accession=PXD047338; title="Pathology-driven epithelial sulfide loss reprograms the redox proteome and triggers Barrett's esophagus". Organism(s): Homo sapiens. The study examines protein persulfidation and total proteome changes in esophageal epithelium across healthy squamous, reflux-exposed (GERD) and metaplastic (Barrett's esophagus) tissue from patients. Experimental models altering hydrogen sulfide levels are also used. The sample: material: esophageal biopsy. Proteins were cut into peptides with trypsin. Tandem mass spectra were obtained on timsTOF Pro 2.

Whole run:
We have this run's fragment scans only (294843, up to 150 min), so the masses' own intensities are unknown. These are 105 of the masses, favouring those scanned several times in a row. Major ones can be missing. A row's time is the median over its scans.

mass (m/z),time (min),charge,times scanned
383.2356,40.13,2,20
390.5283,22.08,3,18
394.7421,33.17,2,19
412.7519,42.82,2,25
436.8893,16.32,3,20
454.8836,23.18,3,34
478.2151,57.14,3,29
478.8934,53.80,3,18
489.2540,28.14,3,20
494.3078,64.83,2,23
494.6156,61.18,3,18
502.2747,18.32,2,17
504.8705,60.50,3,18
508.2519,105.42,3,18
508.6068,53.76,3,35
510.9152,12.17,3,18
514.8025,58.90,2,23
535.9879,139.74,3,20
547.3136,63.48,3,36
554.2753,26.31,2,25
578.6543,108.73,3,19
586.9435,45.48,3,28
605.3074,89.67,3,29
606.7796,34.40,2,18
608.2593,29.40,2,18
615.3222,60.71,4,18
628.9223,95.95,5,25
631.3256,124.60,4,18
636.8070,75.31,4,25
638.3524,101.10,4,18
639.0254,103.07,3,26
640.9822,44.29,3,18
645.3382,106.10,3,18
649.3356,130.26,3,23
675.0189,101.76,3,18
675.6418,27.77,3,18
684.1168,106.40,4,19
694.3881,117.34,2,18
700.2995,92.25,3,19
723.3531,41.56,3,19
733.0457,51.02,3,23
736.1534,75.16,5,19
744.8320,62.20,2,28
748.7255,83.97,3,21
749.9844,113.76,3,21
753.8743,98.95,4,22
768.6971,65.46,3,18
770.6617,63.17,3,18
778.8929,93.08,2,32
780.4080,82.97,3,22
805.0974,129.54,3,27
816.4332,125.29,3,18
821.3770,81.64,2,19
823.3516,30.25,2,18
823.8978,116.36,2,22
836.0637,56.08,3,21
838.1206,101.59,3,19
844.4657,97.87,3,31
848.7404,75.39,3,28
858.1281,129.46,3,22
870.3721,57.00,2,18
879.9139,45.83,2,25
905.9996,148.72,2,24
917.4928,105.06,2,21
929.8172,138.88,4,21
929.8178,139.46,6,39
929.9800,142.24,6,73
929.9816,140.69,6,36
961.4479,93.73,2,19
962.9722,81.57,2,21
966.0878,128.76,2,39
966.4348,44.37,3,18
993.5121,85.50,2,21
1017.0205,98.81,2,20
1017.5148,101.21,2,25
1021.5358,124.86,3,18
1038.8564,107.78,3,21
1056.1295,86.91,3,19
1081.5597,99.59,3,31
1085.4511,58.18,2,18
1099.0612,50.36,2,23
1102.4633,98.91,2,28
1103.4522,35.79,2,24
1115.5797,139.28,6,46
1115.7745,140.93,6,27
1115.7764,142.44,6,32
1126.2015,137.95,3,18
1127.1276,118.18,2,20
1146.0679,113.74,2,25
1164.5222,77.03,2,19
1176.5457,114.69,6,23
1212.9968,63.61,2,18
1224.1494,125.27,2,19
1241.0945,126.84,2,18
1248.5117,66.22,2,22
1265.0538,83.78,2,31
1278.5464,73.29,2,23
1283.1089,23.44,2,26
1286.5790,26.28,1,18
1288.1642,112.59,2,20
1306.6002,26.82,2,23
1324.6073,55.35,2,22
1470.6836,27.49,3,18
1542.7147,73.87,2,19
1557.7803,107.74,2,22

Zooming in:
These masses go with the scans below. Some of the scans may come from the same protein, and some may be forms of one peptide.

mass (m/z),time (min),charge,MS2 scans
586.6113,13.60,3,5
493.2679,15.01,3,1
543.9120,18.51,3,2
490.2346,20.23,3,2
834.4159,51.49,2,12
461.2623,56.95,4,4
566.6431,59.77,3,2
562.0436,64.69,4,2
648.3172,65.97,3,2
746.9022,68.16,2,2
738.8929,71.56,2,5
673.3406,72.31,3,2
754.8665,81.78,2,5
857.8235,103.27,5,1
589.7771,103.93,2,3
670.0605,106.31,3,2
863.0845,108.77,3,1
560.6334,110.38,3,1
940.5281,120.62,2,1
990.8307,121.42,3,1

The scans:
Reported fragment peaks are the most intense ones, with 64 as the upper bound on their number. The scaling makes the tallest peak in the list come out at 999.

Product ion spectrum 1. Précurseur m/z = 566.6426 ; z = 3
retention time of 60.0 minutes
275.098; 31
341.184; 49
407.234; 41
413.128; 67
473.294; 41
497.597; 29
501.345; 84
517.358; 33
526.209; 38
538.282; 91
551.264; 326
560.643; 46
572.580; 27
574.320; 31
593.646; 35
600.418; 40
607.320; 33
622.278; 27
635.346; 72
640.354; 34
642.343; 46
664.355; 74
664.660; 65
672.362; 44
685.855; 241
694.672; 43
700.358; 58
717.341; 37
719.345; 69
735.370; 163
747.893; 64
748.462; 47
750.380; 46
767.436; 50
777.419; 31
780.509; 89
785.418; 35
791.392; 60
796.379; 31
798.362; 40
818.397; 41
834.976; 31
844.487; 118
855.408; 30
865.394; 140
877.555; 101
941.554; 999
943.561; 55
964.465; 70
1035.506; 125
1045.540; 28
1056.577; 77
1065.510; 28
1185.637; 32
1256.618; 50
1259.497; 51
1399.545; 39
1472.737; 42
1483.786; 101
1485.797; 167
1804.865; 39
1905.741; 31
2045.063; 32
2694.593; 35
Peak annotations: {"501.345": "y4", "600.418": "y5 +V", "941.554": "y8 +PPM[Oxidation]", "1056.577": "y9 +D", "1185.637": "y10 +E", "685.855": "y12²⁺ +NA", "1483.786": "y13 +I", "642.343": "b6", "780.509": "y7-CH4SO", "877.555": "y8-CH4SO", "560.643": "p-H2O³⁺"}
Top hit: TLINAEDPPM[Oxidation]VVVRK, almost certain

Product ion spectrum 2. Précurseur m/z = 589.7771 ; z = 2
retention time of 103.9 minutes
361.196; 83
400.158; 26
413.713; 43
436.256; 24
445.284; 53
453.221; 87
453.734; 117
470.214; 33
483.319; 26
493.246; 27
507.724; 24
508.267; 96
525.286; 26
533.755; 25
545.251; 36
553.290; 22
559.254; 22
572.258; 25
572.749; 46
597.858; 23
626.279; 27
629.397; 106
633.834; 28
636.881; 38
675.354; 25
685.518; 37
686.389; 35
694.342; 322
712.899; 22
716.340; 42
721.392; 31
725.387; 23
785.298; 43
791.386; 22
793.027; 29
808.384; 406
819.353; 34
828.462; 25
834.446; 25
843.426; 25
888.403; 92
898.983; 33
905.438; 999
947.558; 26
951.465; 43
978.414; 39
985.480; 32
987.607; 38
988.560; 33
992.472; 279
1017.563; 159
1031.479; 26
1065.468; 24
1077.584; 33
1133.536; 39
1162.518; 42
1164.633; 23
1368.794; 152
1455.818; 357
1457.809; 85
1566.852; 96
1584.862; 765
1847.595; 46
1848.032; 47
Peak annotations: {"361.196": "y2 +WR", "508.267": "y3 +F", "694.342": "y4 +W", "808.384": "y5 +N", "905.438": "y6 +P", "453.221": "y6²⁺", "992.472": "y7 +S", "888.403": "y6-NH3", "545.251": "PNWF internal"}
Top hit: WSPNWFWR, almost certain

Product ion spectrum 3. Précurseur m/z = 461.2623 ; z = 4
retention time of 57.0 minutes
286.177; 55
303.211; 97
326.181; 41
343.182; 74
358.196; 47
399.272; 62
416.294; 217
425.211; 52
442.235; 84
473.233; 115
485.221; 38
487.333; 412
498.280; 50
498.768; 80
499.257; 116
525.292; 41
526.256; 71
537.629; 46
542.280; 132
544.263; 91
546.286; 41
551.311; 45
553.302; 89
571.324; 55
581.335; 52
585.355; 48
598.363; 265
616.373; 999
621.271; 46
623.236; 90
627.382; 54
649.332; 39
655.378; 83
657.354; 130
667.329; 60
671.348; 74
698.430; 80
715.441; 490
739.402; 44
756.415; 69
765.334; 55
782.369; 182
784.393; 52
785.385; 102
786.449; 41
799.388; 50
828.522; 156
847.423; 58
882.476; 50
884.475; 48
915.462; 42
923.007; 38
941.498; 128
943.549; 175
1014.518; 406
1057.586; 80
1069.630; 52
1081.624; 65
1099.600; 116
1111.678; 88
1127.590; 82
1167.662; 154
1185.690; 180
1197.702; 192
Peak annotations: -
Top hit: none found

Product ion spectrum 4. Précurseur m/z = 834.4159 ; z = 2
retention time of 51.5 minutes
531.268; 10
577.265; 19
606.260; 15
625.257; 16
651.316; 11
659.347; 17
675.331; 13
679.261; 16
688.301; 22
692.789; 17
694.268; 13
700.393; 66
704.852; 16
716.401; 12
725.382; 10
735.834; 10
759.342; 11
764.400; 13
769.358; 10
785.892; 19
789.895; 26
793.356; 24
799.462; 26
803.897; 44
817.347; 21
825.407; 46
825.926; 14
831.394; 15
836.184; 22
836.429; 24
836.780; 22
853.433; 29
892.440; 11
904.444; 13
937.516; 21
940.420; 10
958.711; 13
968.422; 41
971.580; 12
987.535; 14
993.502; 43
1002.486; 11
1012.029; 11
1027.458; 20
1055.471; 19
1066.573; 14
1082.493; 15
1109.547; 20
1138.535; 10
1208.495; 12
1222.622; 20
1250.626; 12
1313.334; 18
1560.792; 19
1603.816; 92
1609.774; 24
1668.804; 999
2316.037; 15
Peak annotations: {"700.393": "y6", "799.462": "y7 +V", "968.422": "b8", "825.407": "p-H2O²⁺"}
Top hit: NM[Oxidation]QNVEHVPLSLDR, about even

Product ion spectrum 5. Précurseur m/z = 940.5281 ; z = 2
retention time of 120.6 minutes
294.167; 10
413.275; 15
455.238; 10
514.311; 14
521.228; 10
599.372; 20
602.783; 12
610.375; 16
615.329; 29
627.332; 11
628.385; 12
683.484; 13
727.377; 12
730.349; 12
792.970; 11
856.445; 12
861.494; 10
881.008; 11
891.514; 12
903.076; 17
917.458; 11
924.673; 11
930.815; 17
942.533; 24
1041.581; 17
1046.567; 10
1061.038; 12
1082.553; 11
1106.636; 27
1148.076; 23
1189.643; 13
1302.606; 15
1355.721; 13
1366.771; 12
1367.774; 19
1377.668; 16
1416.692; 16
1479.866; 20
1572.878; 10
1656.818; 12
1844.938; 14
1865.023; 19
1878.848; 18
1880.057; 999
Peak annotations: {"891.514": "y9", "1106.636": "y11 +NT", "1366.771": "y13 +IF", "1479.866": "y14 +I", "1189.643": "b11", "615.329": "b12-NH3²⁺", "1880.057": "p", "1367.774": "y13 13C"}
Top hit: SKANIIFNTSLGAIFGVK, highly likely

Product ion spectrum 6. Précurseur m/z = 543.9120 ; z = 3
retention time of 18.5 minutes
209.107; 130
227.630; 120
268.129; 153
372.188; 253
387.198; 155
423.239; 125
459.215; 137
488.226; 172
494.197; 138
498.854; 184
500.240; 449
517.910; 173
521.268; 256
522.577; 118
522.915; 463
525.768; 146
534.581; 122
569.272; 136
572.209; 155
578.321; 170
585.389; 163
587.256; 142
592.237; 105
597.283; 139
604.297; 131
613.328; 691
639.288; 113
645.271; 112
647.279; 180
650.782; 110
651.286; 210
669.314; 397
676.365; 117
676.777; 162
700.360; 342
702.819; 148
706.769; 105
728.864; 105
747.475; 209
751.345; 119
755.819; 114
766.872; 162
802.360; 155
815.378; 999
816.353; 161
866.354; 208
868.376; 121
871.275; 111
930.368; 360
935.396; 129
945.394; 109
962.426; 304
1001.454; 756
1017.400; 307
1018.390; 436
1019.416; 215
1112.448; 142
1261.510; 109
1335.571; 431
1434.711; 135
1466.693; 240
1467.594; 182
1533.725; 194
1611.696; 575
Peak annotations: {"521.268": "y4", "930.368": "y7 +DMM[Dioxidation]", "1017.400": "y8 +S", "372.188": "b3 +NKE", "500.240": "b4 +Q", "613.328": "b5 +L", "700.360": "b6 +S", "815.378": "b7 +D", "751.345": "y6-CH4SO", "676.777": "b11-NH3²⁺", "522.577": "p-CH4SO³⁺"}
Top hit: NKEQLSDMM[Dioxidation]M[Oxidation]INK, about even / NKEQLSDM[Dioxidation]MM[Oxidation]INK, less likely
The fragments leave the site open.

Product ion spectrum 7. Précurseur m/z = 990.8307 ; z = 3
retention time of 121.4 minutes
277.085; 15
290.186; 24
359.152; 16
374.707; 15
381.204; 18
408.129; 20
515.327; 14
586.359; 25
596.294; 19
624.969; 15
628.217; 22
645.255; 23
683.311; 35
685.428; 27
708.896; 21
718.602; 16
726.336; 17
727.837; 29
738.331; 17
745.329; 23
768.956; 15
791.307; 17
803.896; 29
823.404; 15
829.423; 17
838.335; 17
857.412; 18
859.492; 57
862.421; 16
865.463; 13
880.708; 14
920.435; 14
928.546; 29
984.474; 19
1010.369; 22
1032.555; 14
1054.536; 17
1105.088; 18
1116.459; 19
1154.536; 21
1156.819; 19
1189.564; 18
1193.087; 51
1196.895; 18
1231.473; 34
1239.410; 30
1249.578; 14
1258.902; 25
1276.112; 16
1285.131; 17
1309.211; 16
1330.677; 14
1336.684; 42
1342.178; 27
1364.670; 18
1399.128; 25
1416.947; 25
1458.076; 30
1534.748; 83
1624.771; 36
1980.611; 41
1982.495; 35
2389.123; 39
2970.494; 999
Peak annotations: {"515.327": "y4", "586.359": "y5 +A", "685.428": "y6 +V", "859.492": "y8 +SS", "1193.087": "b22²⁺", "1285.131": "b24²⁺ +AL", "1330.677": "y12-NH3", "1032.555": "y19-NH3²⁺", "408.129": "b4-NH3", "1534.748": "b14-H2O", "1276.112": "b24-H2O²⁺", "2970.494": "p"}
Top hit: [Gln->pyro-Glu]-QSPEHNLTHPELSVAVEM[Oxidation]LSSVALINR, about even

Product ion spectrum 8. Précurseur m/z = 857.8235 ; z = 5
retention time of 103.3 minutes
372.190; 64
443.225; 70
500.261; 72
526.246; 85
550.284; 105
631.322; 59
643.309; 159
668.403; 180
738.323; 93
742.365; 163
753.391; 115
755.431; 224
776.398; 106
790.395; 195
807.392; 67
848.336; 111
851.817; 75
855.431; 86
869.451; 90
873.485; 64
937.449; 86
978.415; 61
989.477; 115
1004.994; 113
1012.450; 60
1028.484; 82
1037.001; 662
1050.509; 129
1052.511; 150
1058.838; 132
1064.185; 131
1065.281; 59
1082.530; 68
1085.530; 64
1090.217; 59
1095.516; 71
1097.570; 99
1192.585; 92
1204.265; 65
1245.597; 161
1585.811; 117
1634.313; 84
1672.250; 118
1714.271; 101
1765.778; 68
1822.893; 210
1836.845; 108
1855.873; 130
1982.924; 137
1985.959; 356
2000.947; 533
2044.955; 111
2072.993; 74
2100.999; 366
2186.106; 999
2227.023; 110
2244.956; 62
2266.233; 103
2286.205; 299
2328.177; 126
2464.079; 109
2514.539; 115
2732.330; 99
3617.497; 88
Peak annotations: {"668.403": "y6", "755.431": "y7 +S", "500.261": "y9²⁺ +PM[Oxidation]", "1822.893": "y16", "1985.959": "y17 +Y", "2072.993": "y18 +S", "1037.001": "y18²⁺", "2186.106": "y19 +I", "1634.313": "y29²⁺", "443.225": "b4", "643.309": "b6 +EA", "742.365": "b7 +V", "1245.597": "b11", "1585.811": "b14 +DKP", "2000.947": "b18", "1050.509": "b19²⁺ +V", "1028.484": "y18-NH3²⁺", "1855.873": "b17-NH3", "1982.924": "b18-H2O"}
Top hit: ADKQEAVFENLDKPGETQVISYEM[Oxidation]LHVTPPM[Oxidation]SPPDVLK, highly likely

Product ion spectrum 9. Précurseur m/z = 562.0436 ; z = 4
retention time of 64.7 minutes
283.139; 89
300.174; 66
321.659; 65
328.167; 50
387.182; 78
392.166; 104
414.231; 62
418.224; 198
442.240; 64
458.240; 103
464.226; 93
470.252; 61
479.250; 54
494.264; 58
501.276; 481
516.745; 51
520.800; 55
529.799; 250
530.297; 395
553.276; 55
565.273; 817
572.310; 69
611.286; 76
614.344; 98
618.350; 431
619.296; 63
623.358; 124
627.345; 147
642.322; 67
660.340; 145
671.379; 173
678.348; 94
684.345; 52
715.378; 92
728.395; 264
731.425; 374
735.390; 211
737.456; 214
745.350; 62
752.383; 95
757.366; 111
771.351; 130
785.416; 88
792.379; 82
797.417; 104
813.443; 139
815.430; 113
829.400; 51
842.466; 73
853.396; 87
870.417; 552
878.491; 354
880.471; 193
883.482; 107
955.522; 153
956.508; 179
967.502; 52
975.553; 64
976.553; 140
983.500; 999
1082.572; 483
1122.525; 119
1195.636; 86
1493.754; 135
Peak annotations: {"464.226": "y4", "565.273": "y5 +T", "283.139": "y5²⁺", "678.348": "y6 +I", "735.390": "y7 +G", "479.250": "b4", "642.322": "b5 +Y", "321.659": "b5²⁺", "771.351": "b6 +E", "870.417": "b7 +V", "983.500": "b8 +L", "1082.572": "b9 +V", "1195.636": "b10 +L", "418.224": "b11³⁺ +G", "501.276": "y5-CH4SO", "660.340": "y6-H2O", "671.379": "y7-CH4SO", "815.430": "y9-CH4SO", "516.745": "y12-H2O²⁺", "853.396": "b7-NH3", "1493.754": "b15-NH3"}
Top hit: ARNHYEVLVLGGGSGGITM[Oxidation]AAR, almost certain

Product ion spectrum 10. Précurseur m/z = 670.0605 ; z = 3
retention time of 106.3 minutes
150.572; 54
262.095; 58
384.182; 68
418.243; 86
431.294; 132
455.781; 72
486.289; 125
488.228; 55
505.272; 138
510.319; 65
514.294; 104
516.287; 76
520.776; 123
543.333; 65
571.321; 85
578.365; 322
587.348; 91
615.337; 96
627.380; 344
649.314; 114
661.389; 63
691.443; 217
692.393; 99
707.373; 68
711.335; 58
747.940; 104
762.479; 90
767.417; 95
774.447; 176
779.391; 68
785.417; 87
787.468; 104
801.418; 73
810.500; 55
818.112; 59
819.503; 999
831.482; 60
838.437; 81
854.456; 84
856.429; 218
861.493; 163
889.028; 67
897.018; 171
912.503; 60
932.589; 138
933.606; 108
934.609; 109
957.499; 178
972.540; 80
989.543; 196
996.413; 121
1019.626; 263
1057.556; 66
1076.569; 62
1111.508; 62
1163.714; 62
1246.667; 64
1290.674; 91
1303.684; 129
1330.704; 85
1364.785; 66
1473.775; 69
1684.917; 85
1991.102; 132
Peak annotations: {"431.294": "y4", "578.365": "y5 +F", "691.443": "y6 +I", "762.479": "y7 +A", "819.503": "y8 +G", "932.589": "y9 +L", "1019.626": "y10 +S", "510.319": "y10²⁺", "747.940": "y14²⁺", "861.493": "y16²⁺ +NI", "897.018": "y17²⁺ +A", "514.294": "b5", "627.380": "b6 +I", "774.447": "b7 +F", "989.543": "b9 +NT", "1076.569": "b10 +S", "1246.667": "b12 +LG", "384.182": "b4-NH3", "615.337": "b12-NH3²⁺"}
Top hit: SKANIIFNTSLGAIFGVKK, almost certain

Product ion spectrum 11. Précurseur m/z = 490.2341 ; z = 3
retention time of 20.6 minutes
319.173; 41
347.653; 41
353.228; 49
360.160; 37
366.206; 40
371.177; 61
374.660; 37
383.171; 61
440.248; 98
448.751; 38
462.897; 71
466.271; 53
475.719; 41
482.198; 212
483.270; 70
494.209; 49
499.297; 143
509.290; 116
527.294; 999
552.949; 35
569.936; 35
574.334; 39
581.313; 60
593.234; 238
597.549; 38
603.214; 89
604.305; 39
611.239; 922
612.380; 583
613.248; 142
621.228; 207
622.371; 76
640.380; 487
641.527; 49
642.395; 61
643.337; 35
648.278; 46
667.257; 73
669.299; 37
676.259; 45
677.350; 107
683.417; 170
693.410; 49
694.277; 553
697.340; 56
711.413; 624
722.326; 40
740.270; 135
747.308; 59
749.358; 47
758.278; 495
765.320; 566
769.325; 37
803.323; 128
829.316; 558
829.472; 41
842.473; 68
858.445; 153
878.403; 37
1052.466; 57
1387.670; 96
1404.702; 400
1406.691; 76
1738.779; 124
Peak annotations: {"319.173": "y3 +SGR", "482.198": "y4 +M[Dioxidation]", "611.239": "y5 +E", "758.278": "y6 +M[Oxidation]", "829.316": "y7 +A", "353.228": "b3 +RPV", "527.294": "b5 +SS", "640.380": "b6 +I", "711.413": "b7 +A", "858.445": "b8 +M[Oxidation]", "593.234": "y5-H2O", "694.277": "y6-CH4SO", "740.270": "y6-H2O", "765.320": "y7-CH4SO", "878.403": "y8-CH4SO", "1052.466": "y10-CH4SO", "648.278": "y12-NH3²⁺", "509.290": "b5-H2O", "622.371": "b6-H2O", "693.410": "b7-H2O", "499.297": "a5", "612.380": "a6", "683.417": "a7"}
Top hit: RPVSSIAM[Oxidation]EM[Dioxidation]SGR, highly likely

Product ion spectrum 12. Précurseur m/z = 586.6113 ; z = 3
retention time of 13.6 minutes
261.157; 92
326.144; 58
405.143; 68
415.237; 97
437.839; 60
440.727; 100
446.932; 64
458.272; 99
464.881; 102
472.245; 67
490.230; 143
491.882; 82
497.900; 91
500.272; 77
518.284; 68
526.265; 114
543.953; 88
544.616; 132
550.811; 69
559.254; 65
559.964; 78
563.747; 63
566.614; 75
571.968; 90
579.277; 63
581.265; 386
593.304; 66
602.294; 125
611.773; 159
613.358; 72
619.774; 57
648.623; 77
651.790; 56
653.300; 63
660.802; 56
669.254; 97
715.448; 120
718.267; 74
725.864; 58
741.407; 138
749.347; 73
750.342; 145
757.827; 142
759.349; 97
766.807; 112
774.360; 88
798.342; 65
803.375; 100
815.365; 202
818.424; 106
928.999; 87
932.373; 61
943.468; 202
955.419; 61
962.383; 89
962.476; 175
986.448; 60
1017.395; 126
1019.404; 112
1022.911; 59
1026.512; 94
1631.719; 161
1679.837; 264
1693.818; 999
Peak annotations: {"261.157": "y2 +NK", "1017.395": "y8", "815.365": "y13²⁺", "943.468": "b8", "472.245": "b8²⁺", "749.347": "b12²⁺"}
Top hit: KNKEQLSDMM[Dioxidation]M[Oxidation]INK, less likely / KNKEQLSDM[Dioxidation]MM[Oxidation]INK, less likely / KNKEQLSDM[Dioxidation]M[Oxidation]MINK, less likely
The fragments leave the site open.

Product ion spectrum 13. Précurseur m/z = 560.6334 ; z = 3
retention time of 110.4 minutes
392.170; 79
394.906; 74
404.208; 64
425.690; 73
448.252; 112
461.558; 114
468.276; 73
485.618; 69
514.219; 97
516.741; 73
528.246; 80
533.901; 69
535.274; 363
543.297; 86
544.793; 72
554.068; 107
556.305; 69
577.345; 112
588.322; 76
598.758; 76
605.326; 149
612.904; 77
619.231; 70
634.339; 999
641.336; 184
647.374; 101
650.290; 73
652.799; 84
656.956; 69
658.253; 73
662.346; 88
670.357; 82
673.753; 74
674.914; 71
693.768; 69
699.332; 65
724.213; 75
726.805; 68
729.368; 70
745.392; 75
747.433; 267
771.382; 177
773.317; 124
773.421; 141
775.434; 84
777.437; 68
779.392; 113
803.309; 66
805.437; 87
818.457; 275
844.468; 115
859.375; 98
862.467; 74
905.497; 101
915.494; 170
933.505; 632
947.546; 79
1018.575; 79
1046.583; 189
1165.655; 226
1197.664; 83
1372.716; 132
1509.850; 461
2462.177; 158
Peak annotations: {"535.274": "y5", "634.339": "y6 +V", "747.433": "y7 +I", "818.457": "y8 +A", "905.497": "y9 +S", "1018.575": "y10 +L", "1165.655": "y11 +F", "647.374": "y12²⁺ +K", "662.346": "b6", "775.434": "b7 +L", "862.467": "b8 +S", "933.505": "b9 +A", "1046.583": "b10 +I", "844.468": "b8-H2O", "915.494": "b9-H2O"}
Top hit: AVTDKFLSAIVSSVDK, highly likely

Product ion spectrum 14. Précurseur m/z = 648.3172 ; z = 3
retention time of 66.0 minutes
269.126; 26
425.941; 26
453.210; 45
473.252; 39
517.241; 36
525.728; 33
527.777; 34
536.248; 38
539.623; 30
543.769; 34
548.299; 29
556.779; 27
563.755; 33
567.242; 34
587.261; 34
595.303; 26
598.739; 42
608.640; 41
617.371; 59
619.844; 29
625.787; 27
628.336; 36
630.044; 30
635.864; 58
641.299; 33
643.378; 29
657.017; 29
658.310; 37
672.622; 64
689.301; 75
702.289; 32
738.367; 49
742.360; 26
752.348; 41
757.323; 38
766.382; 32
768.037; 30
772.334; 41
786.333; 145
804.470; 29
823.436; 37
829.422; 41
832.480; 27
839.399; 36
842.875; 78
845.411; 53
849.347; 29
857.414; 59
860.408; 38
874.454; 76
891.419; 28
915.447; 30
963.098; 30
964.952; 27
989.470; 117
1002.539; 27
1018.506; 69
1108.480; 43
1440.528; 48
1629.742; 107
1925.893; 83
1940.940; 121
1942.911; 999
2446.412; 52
Peak annotations: {"874.454": "y8", "989.470": "y9 +D", "543.769": "y10²⁺ +P", "453.210": "b4", "857.414": "b7 +EKF", "839.399": "b7-H2O", "829.422": "a7"}
Top hit: DSLHEKFPDAGEDELLK, highly likely

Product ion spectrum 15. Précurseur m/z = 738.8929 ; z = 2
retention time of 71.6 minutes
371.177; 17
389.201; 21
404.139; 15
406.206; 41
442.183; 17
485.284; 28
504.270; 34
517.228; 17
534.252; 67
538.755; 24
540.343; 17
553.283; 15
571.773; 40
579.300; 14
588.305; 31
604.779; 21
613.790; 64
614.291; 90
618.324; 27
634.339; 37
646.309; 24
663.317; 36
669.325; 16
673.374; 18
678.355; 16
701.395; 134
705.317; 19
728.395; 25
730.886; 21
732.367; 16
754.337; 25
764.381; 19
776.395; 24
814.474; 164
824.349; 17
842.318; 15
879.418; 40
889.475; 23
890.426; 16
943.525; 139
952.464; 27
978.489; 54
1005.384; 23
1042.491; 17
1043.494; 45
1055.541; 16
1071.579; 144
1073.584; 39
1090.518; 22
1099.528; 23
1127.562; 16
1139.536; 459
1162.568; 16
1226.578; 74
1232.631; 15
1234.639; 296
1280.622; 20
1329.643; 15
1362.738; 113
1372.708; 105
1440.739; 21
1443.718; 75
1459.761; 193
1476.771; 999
Peak annotations: {"588.305": "y5", "701.395": "y6 +I", "814.474": "y7 +L", "943.525": "y8 +E", "1071.579": "y9 +Q", "1234.639": "y10 +Y", "1362.738": "y11 +K", "406.206": "b3 +NKY", "663.317": "b5 +QE", "776.395": "b6 +L", "889.475": "b7 +I", "1476.771": "p", "534.252": "YQEL internal"}
Top hit: NKYQELINDIAR, almost certain

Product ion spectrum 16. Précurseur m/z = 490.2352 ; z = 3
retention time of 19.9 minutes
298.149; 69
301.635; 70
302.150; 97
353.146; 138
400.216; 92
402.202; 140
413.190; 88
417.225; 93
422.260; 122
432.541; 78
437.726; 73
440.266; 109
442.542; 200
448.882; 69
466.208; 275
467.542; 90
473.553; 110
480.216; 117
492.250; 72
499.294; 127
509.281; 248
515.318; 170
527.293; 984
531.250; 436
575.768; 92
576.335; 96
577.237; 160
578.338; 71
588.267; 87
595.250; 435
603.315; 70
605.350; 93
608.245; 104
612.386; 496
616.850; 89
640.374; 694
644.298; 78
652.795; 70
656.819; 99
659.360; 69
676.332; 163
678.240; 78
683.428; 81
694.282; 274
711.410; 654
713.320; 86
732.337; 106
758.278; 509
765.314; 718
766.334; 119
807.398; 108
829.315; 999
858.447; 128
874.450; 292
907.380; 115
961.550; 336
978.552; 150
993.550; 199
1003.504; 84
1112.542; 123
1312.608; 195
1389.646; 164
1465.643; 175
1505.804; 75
Same precursor as scan 11. A modification may sit on another residue here, which would move the fragments between the two sites. Shared peaks include that scan's b5, b6, b7, y6 and y7.
Peak annotations: {"466.208": "y4", "595.250": "y5 +E", "758.278": "y6 +M[Dioxidation]", "829.315": "y7 +A", "1312.608": "y12", "440.266": "b4", "527.293": "b5 +S", "640.374": "b6 +I", "711.410": "b7 +A", "874.450": "b8 +M[Dioxidation]", "437.726": "b8²⁺", "1003.504": "b9 +E", "575.768": "b10²⁺ +M[Oxidation]", "302.150": "y3-NH3", "531.250": "y5-CH4SO", "577.237": "y5-H2O", "694.282": "y6-CH4SO", "765.314": "y7-CH4SO", "509.281": "b5-H2O", "612.386": "a6"}
Top hit: RPVSSIAM[Dioxidation]EM[Oxidation]SGR, highly likely

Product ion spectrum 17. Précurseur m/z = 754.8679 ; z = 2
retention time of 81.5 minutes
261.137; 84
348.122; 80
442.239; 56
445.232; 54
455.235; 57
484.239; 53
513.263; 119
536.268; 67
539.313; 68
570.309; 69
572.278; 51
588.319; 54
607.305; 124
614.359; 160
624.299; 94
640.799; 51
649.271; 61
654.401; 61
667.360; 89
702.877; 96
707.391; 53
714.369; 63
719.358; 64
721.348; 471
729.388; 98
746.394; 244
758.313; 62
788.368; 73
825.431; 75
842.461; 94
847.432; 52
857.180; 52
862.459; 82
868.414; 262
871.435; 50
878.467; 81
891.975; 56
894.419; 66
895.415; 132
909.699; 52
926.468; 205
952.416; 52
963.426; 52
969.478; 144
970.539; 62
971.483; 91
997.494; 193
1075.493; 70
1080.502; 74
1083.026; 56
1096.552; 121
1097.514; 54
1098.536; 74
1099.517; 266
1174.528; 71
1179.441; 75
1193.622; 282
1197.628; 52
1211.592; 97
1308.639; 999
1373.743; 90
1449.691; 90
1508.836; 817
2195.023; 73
Peak annotations: {"624.299": "y5", "721.348": "y6 +P", "868.414": "y7 +F", "969.478": "y8 +T", "1211.592": "y10 +LE", "1308.639": "y11 +P", "719.358": "y12²⁺ +E", "788.368": "b7", "1080.502": "y9-H2O"}
Top hit: AEPLETFPFDQSK, almost certain

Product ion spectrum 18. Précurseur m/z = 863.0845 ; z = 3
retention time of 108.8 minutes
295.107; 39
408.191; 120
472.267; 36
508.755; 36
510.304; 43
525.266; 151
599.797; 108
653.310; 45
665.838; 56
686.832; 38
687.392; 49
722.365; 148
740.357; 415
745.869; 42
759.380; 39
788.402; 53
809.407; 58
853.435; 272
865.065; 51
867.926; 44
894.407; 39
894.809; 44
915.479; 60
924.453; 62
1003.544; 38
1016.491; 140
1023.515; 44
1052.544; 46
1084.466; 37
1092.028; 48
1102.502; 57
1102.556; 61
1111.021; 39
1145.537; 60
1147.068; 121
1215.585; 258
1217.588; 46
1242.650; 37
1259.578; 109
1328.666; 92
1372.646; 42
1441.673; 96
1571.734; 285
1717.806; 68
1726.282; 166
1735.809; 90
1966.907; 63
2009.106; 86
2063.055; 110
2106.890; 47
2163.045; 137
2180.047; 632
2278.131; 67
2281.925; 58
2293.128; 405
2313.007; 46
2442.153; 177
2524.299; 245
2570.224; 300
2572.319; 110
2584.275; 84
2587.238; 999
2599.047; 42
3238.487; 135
Peak annotations: {"525.266": "y4", "653.310": "y5 +Q", "740.357": "y6 +S", "853.435": "y7 +L", "1016.491": "y8 +Y", "508.755": "y8²⁺", "1145.537": "y9 +E", "1259.578": "y10 +N", "1372.646": "y11 +I", "686.832": "y11²⁺", "2180.047": "y19", "2293.128": "y20 +L", "1147.068": "y20²⁺", "295.107": "b2 +M[Oxidation]F", "408.191": "b3 +L", "1102.502": "b10", "1215.585": "b11 +I", "1328.666": "b12 +I", "1571.734": "b14 +NE", "867.926": "b15²⁺ +Y", "924.453": "b16²⁺ +L", "2163.045": "y19-NH3", "1084.466": "b10-H2O", "1717.806": "b15-NH3", "2587.238": "p"}
Top hit: M[Oxidation]FLGDNAHLSIINEYLSQSYQK, highly likely

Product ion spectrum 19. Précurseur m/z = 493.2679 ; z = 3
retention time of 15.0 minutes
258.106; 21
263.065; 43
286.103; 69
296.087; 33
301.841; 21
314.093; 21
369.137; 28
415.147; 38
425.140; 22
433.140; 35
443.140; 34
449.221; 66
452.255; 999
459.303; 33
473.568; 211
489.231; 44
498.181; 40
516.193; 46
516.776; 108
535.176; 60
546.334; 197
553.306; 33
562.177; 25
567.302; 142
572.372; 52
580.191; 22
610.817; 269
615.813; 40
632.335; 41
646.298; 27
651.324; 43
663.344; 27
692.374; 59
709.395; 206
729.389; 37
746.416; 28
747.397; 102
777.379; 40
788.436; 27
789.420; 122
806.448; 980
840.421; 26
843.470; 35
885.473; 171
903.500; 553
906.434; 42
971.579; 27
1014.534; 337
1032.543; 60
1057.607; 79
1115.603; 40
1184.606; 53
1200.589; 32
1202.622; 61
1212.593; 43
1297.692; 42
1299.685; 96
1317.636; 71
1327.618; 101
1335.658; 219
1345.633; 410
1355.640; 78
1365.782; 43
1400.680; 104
Peak annotations: -
Top hit: unidentified

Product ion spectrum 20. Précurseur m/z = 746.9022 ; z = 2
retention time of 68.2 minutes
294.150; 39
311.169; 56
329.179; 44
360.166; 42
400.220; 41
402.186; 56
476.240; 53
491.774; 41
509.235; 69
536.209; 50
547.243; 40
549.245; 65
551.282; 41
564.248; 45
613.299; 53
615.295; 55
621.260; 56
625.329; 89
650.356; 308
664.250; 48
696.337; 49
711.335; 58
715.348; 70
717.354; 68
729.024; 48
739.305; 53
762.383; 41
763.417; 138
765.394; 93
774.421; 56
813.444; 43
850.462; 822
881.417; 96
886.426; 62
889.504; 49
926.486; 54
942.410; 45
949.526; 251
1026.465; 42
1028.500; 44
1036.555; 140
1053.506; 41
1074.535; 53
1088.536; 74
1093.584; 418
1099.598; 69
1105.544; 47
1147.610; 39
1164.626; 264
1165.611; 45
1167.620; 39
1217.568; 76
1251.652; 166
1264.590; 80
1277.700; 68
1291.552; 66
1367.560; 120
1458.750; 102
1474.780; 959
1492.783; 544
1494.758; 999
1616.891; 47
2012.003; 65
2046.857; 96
Peak annotations: {"650.356": "y6", "763.417": "y7 +I", "850.462": "y8 +S", "949.526": "y9 +V", "1036.555": "y10 +S", "1093.584": "y11 +G", "1164.626": "y12 +A", "1277.700": "y13 +I", "329.179": "b3 +QSI", "400.220": "b4 +A", "1147.610": "y12-NH3", "311.169": "b3-H2O", "625.329": "b7-H2O", "926.486": "b10-H2O", "1492.783": "p"}
Top hit: QSIAGSVSITSLSSR, almost certain

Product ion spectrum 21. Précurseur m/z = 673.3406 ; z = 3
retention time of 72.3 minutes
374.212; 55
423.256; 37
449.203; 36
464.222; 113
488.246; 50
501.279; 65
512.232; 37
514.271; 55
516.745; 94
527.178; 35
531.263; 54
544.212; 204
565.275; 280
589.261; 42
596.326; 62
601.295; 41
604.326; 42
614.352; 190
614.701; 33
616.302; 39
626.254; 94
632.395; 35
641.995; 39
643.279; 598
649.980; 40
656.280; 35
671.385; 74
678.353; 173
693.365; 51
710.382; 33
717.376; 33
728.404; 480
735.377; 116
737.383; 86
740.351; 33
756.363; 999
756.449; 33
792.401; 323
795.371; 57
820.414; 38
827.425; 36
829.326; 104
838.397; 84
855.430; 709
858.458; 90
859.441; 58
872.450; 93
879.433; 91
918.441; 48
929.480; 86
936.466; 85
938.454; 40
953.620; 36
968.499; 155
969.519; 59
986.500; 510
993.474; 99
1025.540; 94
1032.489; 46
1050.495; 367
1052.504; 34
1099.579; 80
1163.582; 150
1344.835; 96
Against scan 9, the neutral mass is about 227.15 Da lighter. Shared peaks include scan 9's y4, y5, y6 and y7. Shifted by that mass: that scan's b6 to 544.212 (b4 here), b7 to 643.279 (b5 here), b8 to 756.363 (b6 here), b9 to 855.430 (b7 here).
Peak annotations: {"464.222": "y4", "565.275": "y5 +T", "678.353": "y6 +I", "735.377": "y7 +G", "792.401": "y8 +G", "879.433": "y9 +S", "936.466": "y10 +G", "993.474": "y11 +G", "1050.495": "y12 +G", "1163.582": "y13 +L", "544.212": "b4", "643.279": "b5 +V", "756.363": "b6 +L", "855.430": "b7 +V", "1025.540": "b9 +LG", "501.279": "y5-CH4SO", "671.385": "y7-CH4SO", "717.376": "y7-H2O", "728.404": "y8-CH4SO", "872.450": "y10-CH4SO", "918.441": "y10-H2O", "929.480": "y11-CH4SO", "986.500": "y12-CH4SO", "1032.489": "y12-H2O", "516.745": "y12-H2O²⁺", "1099.579": "y13-CH4SO", "527.178": "b4-NH3", "626.254": "b5-NH3", "838.397": "b7-NH3"}
Top hit: NHYEVLVLGGGSGGITM[Oxidation]AAR, almost certain

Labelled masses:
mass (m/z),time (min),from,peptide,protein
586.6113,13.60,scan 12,KNKEQLSDMM[Dioxidation]M[Oxidation]INK (only a guess),"IQGAP1, if the peptide is right"
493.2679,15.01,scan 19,unknown,-
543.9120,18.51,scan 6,NKEQLSDMM[Dioxidation]M[Oxidation]INK (site uncertain),IQGAP1
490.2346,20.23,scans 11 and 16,RPVSSIAM[Dioxidation]EM[Oxidation]SGR,MUC21
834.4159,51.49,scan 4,NM[Oxidation]QNVEHVPLSLDR (uncertain),"PSMB1, if the peptide is right"
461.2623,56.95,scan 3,unknown,-
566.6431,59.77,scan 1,TLINAEDPPM[Oxidation]VVVRK,IQGAP1
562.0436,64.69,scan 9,ARNHYEVLVLGGGSGGITM[Oxidation]AAR,SQOR
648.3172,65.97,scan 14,DSLHEKFPDAGEDELLK,IQGAP1
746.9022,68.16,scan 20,QSIAGSVSITSLSSR,Uncharacterized protein FLJ45252 (Q6ZSR9)
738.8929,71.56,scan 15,NKYQELINDIAR,IQGAP1
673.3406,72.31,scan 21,NHYEVLVLGGGSGGITM[Oxidation]AAR,SQOR
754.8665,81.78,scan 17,AEPLETFPFDQSK,SQOR
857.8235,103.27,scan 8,ADKQEAVFENLDKPGETQVISYEM[Oxidation]LHVTPPM[Oxidation]SPPDVLK,SQOR
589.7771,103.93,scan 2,WSPNWFWR,MUC21
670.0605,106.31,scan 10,SKANIIFNTSLGAIFGVKK,SQOR
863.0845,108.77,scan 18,M[Oxidation]FLGDNAHLSIINEYLSQSYQK,IQGAP1
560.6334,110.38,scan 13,AVTDKFLSAIVSSVDK,IQGAP1
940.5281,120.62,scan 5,SKANIIFNTSLGAIFGVK,SQOR
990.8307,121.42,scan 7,[Gln->pyro-Glu]-QSPEHNLTHPELSVAVEM[Oxidation]LSSVALINR (uncertain),"IQGAP1, if the peptide is right"

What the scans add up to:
- Scans 1, 6, 13, 14, 15 and 18: 6 peptides of Ras GTPase-activating-like protein IQGAP1 (IQGAP1, P46940). These scans cover residues 857-871, 941-953, 1140-1155, 1169-1185, 1240-1261 and 1476-1487 of its 1657 residues. Scans 7 and 12 may belong here too.
- Scans 2, 11 and 16: 2 peptides of Mucin-21 (MUC21, Q5SSG8). These scans cover residues 542-562 of its 566 residues.
- Scans 5, 8, 9, 10, 17 and 21: 6 peptides of Sulfide:quinone oxidoreductase, mitochondrial (SQOR, Q9Y6N5). These scans cover residues 40-61, 223-241, 268-305 and 397-409 of its 450 residues.